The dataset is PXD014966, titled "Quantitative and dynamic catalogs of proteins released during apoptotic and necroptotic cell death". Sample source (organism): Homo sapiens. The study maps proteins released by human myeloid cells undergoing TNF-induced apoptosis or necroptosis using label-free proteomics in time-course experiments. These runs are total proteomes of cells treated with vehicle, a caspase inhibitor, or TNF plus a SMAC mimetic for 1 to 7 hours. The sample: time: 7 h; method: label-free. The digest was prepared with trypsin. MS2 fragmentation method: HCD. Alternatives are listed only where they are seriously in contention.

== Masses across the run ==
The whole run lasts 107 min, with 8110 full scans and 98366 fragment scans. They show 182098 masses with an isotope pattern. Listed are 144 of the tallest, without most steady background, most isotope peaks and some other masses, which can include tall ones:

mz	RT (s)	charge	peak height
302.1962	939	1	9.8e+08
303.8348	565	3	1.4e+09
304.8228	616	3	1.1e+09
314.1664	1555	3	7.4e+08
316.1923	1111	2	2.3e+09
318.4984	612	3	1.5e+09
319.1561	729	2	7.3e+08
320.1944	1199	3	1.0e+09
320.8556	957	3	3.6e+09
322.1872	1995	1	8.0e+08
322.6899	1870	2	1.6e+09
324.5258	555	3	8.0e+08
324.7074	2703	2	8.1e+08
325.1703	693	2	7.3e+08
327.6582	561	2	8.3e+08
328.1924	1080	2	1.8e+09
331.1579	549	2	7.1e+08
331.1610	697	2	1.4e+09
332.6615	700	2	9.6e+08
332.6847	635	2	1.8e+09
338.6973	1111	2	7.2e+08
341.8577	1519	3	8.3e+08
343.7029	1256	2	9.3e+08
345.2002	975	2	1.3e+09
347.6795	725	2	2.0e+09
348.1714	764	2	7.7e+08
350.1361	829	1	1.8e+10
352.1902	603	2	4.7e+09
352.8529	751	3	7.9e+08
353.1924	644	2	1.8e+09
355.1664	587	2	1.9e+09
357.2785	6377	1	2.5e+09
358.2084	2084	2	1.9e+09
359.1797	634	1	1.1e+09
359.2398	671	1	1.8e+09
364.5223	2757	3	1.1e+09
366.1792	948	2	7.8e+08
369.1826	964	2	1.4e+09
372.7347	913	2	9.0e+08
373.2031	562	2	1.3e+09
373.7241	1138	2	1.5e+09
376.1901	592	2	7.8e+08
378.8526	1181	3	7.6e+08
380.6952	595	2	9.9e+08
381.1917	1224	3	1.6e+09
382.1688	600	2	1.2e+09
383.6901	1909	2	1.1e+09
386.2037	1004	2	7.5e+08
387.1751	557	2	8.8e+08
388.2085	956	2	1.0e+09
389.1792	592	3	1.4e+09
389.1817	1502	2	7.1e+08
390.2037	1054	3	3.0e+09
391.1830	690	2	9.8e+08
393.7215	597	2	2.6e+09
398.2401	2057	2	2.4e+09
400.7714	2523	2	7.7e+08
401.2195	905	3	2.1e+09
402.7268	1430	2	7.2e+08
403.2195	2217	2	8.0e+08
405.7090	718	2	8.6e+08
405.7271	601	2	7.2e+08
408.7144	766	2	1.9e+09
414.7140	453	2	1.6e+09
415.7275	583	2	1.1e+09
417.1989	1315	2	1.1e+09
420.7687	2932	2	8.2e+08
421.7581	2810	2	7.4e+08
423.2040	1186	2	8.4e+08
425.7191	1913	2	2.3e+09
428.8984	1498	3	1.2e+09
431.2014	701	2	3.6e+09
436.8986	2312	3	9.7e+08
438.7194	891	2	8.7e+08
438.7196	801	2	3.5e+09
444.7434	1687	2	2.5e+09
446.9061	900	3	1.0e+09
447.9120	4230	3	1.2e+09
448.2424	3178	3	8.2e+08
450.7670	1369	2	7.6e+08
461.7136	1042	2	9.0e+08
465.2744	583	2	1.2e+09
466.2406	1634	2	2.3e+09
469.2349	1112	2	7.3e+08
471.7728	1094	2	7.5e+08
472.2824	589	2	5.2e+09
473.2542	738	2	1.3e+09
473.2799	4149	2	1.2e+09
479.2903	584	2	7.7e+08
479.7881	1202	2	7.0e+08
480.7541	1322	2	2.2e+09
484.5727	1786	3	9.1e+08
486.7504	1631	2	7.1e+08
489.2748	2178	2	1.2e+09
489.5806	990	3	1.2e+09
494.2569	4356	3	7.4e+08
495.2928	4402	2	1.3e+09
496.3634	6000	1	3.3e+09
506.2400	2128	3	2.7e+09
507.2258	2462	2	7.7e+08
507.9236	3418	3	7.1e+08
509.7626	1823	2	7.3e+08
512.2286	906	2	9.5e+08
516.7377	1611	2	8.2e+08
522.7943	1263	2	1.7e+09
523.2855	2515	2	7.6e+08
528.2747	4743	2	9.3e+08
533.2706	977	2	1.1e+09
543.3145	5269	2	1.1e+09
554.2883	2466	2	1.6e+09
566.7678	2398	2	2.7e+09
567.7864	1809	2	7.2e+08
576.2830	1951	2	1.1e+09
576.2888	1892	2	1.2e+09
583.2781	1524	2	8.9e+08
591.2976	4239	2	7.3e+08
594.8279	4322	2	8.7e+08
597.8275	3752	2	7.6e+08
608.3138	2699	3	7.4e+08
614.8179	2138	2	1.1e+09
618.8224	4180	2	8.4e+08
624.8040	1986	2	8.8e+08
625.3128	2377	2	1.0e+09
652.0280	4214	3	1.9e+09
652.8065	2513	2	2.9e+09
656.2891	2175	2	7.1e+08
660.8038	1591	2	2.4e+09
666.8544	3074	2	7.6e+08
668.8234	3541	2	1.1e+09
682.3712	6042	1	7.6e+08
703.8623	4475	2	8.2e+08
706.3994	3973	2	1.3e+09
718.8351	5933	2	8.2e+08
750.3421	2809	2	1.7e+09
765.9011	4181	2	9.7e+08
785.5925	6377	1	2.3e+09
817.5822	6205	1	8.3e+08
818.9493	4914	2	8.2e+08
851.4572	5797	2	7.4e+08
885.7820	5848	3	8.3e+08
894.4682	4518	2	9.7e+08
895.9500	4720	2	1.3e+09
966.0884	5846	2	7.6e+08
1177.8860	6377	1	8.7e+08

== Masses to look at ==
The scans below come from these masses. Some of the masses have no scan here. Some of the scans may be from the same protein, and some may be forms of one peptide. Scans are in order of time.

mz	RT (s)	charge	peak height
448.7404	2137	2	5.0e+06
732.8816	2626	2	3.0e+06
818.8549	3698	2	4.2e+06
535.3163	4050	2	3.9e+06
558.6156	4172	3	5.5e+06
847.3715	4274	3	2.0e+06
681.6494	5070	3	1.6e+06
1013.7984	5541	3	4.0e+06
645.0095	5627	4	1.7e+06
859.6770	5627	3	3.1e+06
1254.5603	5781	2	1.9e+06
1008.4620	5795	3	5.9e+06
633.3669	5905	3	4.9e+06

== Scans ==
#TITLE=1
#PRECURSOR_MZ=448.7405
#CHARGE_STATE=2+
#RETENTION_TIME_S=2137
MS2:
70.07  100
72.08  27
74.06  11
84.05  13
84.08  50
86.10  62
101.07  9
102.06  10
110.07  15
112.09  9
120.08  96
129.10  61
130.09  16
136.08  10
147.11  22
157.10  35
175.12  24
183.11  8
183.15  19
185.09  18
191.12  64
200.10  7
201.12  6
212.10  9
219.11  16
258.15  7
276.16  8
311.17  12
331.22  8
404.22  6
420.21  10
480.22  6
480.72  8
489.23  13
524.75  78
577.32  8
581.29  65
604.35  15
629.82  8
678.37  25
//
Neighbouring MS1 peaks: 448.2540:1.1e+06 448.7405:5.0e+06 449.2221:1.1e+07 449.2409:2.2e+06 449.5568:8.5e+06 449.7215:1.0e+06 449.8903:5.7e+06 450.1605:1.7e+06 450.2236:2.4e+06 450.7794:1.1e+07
Best match: AFTSTLEK 99%
From: Uncharacterized protein KIAA2013 (KIAA2013, Q8IYS2)
Peak labels: {"74.06": "immonium T", "84.05": "immonium E-H2O", "84.08": "immonium K-NH3", "86.10": "immonium L/I", "102.06": "immonium E", "120.08": "immonium F", "129.10": "y(1)-H2O+", "130.09": "y(1)-NH3+", "147.11": "y(1)+", "191.12": "a(2)+", "219.11": "b(2)+", "258.15": "y(2)-H2O+", "276.16": "y(2)+", "404.22": "y(7)-H2O++", "577.32": "y(5)+", "678.37": "y(6)+"}

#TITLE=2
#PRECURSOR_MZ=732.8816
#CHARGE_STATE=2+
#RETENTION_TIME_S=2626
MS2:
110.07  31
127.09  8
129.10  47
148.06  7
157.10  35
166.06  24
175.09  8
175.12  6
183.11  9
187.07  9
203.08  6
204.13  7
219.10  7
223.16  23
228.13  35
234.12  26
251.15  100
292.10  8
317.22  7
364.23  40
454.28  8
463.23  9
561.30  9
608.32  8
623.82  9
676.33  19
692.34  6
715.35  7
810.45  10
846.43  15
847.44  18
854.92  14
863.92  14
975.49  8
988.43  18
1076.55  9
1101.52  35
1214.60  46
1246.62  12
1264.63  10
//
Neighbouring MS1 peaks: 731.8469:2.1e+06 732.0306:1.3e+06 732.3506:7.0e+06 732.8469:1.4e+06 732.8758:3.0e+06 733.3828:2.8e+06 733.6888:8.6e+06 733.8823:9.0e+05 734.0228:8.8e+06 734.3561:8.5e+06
Best match: LHLLSRPQDGEAE 90%
From: Nurim (NRM, Q8IXM6)
Peak labels: {"110.07": "immonium H", "148.06": "y(1)+", "187.07": "int GE", "219.10": "y(2)+", "223.16": "a(2)+", "251.15": "b(2)+", "364.23": "b(3)+", "454.28": "int LSRP", "676.33": "y(12)++", "988.43": "y(9)+", "1101.52": "y(10)+", "1214.60": "y(11)+"}

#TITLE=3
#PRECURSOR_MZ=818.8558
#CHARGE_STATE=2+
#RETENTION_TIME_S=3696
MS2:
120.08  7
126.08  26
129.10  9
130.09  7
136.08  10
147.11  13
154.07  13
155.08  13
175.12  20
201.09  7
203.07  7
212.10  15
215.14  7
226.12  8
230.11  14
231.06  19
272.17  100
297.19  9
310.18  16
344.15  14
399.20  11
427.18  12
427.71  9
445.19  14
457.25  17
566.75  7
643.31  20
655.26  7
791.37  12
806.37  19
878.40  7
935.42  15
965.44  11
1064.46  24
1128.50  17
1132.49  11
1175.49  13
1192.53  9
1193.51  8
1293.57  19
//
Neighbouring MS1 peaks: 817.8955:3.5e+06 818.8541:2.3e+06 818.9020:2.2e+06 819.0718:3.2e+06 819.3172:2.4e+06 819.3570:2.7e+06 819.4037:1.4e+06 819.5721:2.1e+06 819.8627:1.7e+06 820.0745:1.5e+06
Best match: none found

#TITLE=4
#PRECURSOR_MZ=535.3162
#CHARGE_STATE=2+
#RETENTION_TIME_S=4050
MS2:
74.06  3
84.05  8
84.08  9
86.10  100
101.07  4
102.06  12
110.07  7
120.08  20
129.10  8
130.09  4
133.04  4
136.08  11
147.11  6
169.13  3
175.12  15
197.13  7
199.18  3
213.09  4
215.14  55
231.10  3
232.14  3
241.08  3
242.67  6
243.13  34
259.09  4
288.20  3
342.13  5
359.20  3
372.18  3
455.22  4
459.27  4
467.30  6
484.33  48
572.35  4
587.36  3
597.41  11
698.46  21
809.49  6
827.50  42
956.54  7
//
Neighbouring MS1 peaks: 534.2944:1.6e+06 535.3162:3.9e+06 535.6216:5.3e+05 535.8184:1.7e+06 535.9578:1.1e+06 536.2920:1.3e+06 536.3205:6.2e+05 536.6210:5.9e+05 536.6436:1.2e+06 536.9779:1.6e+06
Best match: LEETLPVIR 99%
From: ATPase GET3 (GET3, O43681)
Peak labels: {"74.06": "immonium T", "84.05": "immonium E-H2O", "86.10": "immonium L/I", "102.06": "immonium E", "169.13": "int PV-CO", "175.12": "y(1)+", "197.13": "int PV", "213.09": "int ET-H2O", "215.14": "a(2)+", "231.10": "int ET", "241.08": "int EE-H2O", "242.67": "y(4)++", "243.13": "b(2)+", "259.09": "int EE", "288.20": "y(2)+", "372.18": "b(3)+", "455.22": "b(4)-H2O+", "467.30": "y(4)-NH3+", "484.33": "y(4)+", "597.41": "y(5)+", "698.46": "y(6)+", "809.49": "y(7)-H2O+", "827.50": "y(7)+", "956.54": "y(8)+"}

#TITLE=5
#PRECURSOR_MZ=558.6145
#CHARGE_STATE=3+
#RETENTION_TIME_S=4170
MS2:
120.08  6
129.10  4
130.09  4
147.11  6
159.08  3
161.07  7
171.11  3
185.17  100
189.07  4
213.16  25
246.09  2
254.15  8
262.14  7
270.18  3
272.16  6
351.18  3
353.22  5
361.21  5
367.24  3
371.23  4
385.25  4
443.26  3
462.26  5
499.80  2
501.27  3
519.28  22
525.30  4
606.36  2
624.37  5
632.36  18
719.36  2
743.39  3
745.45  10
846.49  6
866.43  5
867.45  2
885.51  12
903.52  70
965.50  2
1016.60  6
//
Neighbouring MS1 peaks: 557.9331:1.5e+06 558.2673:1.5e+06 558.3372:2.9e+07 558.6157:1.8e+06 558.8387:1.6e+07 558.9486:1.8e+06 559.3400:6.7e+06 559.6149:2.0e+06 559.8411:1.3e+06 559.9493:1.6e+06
Best match: GMGLVNHVFTEDNLK 90%
From: Amidophosphoribosyltransferase (PPAT, Q06203)
Peak labels: {"120.08": "immonium F", "129.10": "y(1)-H2O+", "130.09": "y(1)-NH3+", "147.11": "y(1)+", "161.07": "a(2)+", "189.07": "b(2)+", "246.09": "b(3)+", "351.18": "y(6)-H2O++", "719.36": "y(6)+", "743.39": "y(13)++", "866.43": "y(7)+", "965.50": "y(8)+"}
Probably mixed in: VIGTLLGTVDK, 2+, precursor 558.34. Ions: b(2)+ 213.16, y(2)+ 262.14, b(3)+ 270.18, y(3)+ 361.21, b(4)+ 371.23, y(4)+ 462.26, y(5)+ 519.28, y(6)+ 632.36, y(7)+ 745.45, y(8)+ 846.49, y(9)+ 903.52, y(10)+ 1016.60

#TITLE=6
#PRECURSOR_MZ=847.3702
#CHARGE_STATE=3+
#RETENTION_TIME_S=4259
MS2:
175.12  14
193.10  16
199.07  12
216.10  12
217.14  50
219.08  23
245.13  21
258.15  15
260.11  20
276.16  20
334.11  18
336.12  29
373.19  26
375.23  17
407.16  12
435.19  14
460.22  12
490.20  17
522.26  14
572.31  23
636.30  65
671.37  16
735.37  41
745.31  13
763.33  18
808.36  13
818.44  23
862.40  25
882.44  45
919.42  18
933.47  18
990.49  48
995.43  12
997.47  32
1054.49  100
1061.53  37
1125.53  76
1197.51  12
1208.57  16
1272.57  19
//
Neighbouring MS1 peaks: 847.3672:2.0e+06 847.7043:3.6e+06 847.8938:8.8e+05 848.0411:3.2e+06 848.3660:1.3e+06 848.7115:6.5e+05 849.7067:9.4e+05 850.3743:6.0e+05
Best match: IMQSSSEVGYDAM(+15.99)AGDFVNM(+15.99)VEK 99%
From: 60 kDa heat shock protein, mitochondrial (HSPD1, P10809)
Peak labels: {"216.10": "int QS", "217.14": "a(2)+", "219.08": "int AM(+15.99)", "245.13": "b(2)+", "258.15": "y(2)-H2O+", "260.11": "int MQ", "276.16": "y(2)+", "334.11": "int DAM(+15.99)", "336.12": "int GYD", "373.19": "b(3)+", "375.23": "y(3)+", "407.16": "int GYDA", "435.19": "int VGYD", "460.22": "b(4)+", "522.26": "y(4)+", "572.31": "y(5)-CH4SO+", "636.30": "y(5)+", "671.37": "y(6)-CH4SO+", "735.37": "y(6)+", "745.31": "b(7)-H2O+", "763.33": "b(7)+", "818.44": "y(7)-CH4SO+", "862.40": "b(8)+", "882.44": "y(7)+", "919.42": "b(9)+", "933.47": "y(8)-CH4SO+", "990.49": "y(9)-CH4SO+", "997.47": "y(8)+", "1054.49": "y(9)+", "1061.53": "y(10)-CH4SO+", "1125.53": "y(10)+", "1197.51": "b(11)+", "1208.57": "y(11)-CH4SO+", "1272.57": "y(11)+"}

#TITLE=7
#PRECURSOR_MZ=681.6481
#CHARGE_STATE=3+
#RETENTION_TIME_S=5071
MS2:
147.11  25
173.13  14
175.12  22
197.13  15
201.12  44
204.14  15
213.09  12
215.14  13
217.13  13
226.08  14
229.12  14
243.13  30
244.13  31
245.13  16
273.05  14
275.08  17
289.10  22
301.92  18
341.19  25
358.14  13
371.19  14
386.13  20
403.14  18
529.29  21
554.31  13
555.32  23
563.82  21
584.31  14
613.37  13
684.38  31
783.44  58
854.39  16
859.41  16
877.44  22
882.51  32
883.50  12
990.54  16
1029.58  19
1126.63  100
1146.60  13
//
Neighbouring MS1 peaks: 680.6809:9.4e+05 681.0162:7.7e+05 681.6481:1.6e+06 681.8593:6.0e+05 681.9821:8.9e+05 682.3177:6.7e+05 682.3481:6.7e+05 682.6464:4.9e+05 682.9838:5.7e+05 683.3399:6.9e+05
Best match: C(+39.99)ELENC(+57.02)QPFVVETLHGK 75%
From: Amidophosphoribosyltransferase (PPAT, Q06203), if the peptide is right
Peak labels: {"147.11": "y(1)+", "197.13": "int TL-H2O", "201.12": "int VE-CO", "204.14": "y(2)+", "215.14": "int TL", "217.13": "int PF-CO", "229.12": "int VE", "243.13": "int EL", "245.13": "int PF", "273.05": "b(2)+", "275.08": "int NC(+57.02)", "289.10": "int C(+57.02)Q", "341.19": "y(3)+", "358.14": "a(3)+", "386.13": "b(3)+", "403.14": "int NC(+57.02)Q", "555.32": "y(5)+", "563.82": "y(10)++", "684.38": "y(6)+", "783.44": "y(7)+", "877.44": "y(15)-NH3++", "882.51": "y(8)+", "1029.58": "y(9)+", "1126.63": "y(10)+"}

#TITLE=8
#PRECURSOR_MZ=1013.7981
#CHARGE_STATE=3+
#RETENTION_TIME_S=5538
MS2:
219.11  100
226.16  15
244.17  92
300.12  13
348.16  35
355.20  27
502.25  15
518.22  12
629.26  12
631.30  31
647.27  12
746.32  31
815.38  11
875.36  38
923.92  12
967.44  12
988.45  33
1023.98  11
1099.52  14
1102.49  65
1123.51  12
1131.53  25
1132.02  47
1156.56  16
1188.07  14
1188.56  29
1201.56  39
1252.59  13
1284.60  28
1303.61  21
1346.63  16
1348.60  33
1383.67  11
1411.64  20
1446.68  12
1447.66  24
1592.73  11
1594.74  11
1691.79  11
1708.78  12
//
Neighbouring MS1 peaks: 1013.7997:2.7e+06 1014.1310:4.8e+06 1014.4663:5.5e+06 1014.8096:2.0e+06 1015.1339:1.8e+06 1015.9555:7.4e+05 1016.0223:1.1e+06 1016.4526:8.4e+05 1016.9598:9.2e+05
Best match: FAESTEISELSHNFVM(+15.99)VNLEDEEEPK 99%
From: Thioredoxin domain-containing protein 12 (TXNDC12, O95881)
Peak labels: {"219.11": "b(2)+", "226.16": "y(2)-H2O+", "244.17": "y(2)+", "348.16": "b(3)+", "355.20": "y(3)-H2O+", "502.25": "y(4)+", "518.22": "b(5)-H2O+", "631.30": "y(5)+", "647.27": "b(6)-H2O+", "746.32": "y(6)+", "875.36": "y(7)+", "988.45": "y(8)+", "1099.52": "y(19)-CH4SO++", "1102.49": "y(9)+", "1131.53": "y(19)++", "1132.02": "y(19)++ 13C", "1188.07": "y(20)++", "1201.56": "y(10)+", "1252.59": "y(21)++", "1284.60": "y(11)-CH4SO+", "1346.63": "y(23)++", "1348.60": "y(11)+", "1383.67": "y(12)-CH4SO+", "1446.68": "y(25)++", "1447.66": "y(12)+", "1592.73": "b(14)+", "1594.74": "y(13)+", "1691.79": "b(15)+", "1708.78": "y(14)+"}

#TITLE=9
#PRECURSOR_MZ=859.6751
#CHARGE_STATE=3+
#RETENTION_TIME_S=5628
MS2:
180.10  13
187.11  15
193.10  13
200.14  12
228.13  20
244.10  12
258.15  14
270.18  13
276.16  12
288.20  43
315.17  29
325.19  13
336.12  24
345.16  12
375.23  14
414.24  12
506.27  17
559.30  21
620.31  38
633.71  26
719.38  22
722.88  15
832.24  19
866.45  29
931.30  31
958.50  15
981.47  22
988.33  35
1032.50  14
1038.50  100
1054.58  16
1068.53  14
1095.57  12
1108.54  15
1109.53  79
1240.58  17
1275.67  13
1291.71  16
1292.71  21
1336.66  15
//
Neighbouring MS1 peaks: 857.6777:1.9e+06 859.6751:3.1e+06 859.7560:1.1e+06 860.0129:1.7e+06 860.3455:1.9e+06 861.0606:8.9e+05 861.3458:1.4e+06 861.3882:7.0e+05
Best match: IM(+15.99)QSSSEVGYDAMAGDFVNMVEK, carrying an iron(III) ion in place of three protons (+52.911 Da) at an undetermined site 90%
From: 60 kDa heat shock protein, mitochondrial (HSPD1, P10809)
Peak labels: {"244.10": "int AGD", "258.15": "y(2)-H2O+", "276.16": "y(2)+", "325.19": "b(3)-CH4SO+", "336.12": "int GYD", "345.16": "int VNM", "375.23": "y(3)+", "506.27": "y(4)+", "620.31": "y(5)+", "719.38": "y(6)+", "832.24": "b(7)+", "866.45": "y(7)+", "931.30": "b(8)+", "981.47": "y(8)+", "988.33": "b(9)+", "1038.50": "y(9)+", "1109.53": "y(10)+", "1240.58": "y(11)+"}

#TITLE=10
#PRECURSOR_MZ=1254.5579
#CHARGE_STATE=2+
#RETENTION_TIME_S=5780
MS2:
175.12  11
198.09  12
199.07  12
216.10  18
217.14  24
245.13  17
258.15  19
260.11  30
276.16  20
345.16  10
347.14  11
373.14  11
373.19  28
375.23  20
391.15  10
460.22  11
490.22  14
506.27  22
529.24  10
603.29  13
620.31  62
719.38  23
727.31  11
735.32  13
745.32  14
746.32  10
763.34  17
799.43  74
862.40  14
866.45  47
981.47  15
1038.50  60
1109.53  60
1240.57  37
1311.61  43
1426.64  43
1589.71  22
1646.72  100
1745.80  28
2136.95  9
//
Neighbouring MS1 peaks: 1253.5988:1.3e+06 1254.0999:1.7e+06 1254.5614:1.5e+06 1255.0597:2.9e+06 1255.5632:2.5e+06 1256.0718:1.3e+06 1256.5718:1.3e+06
Against scan 6, the neutral mass is about 31.99 Da lighter. Recurring here: scan 6's b(2)+, b(3)+, b(4)+, b(7)+, b(8)+, y(2)+ and y(3)+. Shifted by that mass: that scan's y(11)+ to 1240.57.
Best match: IMQSSSEVGYDAMAGDFVNMVEK 99%
From: 60 kDa heat shock protein, mitochondrial (HSPD1, P10809)
Peak labels: {"198.09": "int QS-H2O", "216.10": "int QS", "217.14": "a(2)+", "245.13": "b(2)+", "258.15": "y(2)-H2O+", "260.11": "int MQ", "276.16": "y(2)+", "345.16": "int VNM", "347.14": "int MQS", "373.19": "b(3)+", "375.23": "y(3)+", "391.15": "int SSSE", "460.22": "b(4)+", "506.27": "y(4)+", "529.24": "b(5)-H2O+", "620.31": "y(5)+", "719.38": "y(6)+", "745.32": "b(7)-H2O+", "763.34": "b(7)+", "862.40": "b(8)+", "866.45": "y(7)+", "981.47": "y(8)+", "1038.50": "y(9)+", "1109.53": "y(10)+", "1240.57": "y(11)+", "1311.61": "y(12)+", "1426.64": "y(13)+", "1589.71": "y(14)+", "1646.72": "y(15)+", "1745.80": "y(16)+"}

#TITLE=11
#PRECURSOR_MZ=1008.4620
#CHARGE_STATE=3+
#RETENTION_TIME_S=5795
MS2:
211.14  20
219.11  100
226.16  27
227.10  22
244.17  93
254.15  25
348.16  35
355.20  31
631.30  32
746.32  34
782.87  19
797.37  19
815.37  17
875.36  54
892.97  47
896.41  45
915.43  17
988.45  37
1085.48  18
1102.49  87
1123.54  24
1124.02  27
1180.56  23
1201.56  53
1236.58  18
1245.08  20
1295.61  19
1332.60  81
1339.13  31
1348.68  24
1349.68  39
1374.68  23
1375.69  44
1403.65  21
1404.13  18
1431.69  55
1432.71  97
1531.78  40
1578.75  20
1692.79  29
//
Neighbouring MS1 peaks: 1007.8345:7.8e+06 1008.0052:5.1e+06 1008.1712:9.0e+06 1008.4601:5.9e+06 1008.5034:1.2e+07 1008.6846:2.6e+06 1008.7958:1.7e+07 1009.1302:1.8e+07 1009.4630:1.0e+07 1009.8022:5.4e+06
Relative to scan 8, the neutral mass is about 16.01 Da lighter. The peaks in common include scan 8's b(3)+, y(2)+, y(5)+, y(6)+, y(7)+, y(8)+, y(9)+ and y(10)+. Shifted by that mass: that scan's y(11)+ to 1332.60, y(13)+ to 1578.75, y(14)+ to 1692.79.
Best match: FAESTEISELSHNFVMVNLEDEEEPK 99%
From: Thioredoxin domain-containing protein 12 (TXNDC12, O95881)
Peak labels: {"219.11": "b(2)+", "226.16": "y(2)-H2O+", "227.10": "int EP", "244.17": "y(2)+", "348.16": "b(3)+", "355.20": "y(3)-H2O+", "631.30": "y(5)+", "746.32": "y(6)+", "875.36": "y(7)+", "915.43": "y(15)++", "988.45": "y(8)+", "1102.49": "y(9)+", "1201.56": "y(10)+", "1332.60": "y(11)+", "1578.75": "y(13)+", "1692.79": "y(14)+"}

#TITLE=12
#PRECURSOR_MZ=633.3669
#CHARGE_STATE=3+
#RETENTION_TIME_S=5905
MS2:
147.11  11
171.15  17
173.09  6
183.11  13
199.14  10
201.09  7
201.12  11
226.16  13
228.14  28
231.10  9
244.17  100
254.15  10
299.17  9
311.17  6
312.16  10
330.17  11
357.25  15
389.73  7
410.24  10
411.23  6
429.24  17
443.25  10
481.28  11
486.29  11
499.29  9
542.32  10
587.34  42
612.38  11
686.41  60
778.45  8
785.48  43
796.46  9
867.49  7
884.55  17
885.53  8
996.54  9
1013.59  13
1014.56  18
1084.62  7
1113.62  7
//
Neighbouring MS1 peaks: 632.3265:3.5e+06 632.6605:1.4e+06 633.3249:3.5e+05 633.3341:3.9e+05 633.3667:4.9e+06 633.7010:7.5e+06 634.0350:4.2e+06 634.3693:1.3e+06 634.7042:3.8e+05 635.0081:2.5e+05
Best match: AGVASLLTTAEVVVTEIPK 99%
From: 60 kDa heat shock protein, mitochondrial (HSPD1, P10809)
Peak labels: {"147.11": "y(1)+", "171.15": "int VV-CO", "173.09": "int TA", "183.11": "int SL-H2O", "199.14": "int VV", "201.09": "int AE", "201.12": "int SL", "226.16": "y(2)-H2O+", "228.14": "b(3)+", "231.10": "int TE", "244.17": "y(2)+", "299.17": "b(4)+", "312.16": "int VTE-H2O", "330.17": "int VTE", "357.25": "y(3)+", "429.24": "int VVTE", "443.25": "int VTEI", "481.28": "b(6)-H2O+", "486.29": "y(4)+", "499.29": "b(6)+", "587.34": "y(5)+", "612.38": "b(7)+", "686.41": "y(6)+", "785.48": "y(7)+", "796.46": "b(9)-H2O+", "867.49": "b(10)-H2O+", "884.55": "y(8)+", "996.54": "b(11)-H2O+", "1013.59": "y(9)+", "1014.56": "b(11)+", "1084.62": "y(10)+", "1113.62": "b(12)+"}

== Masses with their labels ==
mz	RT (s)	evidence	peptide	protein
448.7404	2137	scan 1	AFTSTLEK	KIAA2013
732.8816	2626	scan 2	LHLLSRPQDGEAE	NRM
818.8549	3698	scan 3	unassigned	-
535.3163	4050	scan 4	LEETLPVIR	GET3
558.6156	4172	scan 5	GMGLVNHVFTEDNLK	PPAT
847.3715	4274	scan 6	IMQSSSEVGYDAM(+15.99)AGDFVNM(+15.99)VEK	HSPD1
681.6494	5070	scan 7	C(+39.99)ELENC(+57.02)QPFVVETLHGK (uncertain)	PPAT, if the peptide is right
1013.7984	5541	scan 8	FAESTEISELSHNFVM(+15.99)VNLEDEEEPK	TXNDC12
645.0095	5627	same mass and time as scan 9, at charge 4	IM(+15.99)QSSSEVGYDAMAGDFVNMVEK with an iron(III) ion in place of three protons (+52.911 Da); the site is not settled	HSPD1
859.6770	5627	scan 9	IM(+15.99)QSSSEVGYDAMAGDFVNMVEK plus an iron(III) ion in place of three protons (+52.911 Da), site not determined	HSPD1
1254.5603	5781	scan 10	IMQSSSEVGYDAMAGDFVNMVEK	HSPD1
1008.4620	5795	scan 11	FAESTEISELSHNFVMVNLEDEEEPK	TXNDC12
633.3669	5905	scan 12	AGVASLLTTAEVVVTEIPK	HSPD1

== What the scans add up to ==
- Scans 6, 9, 10 and 12: 2 peptides of 60 kDa heat shock protein, mitochondrial (HSPD1, P10809). These scans cover residues 494-516 and 533-551 of its 573 residues.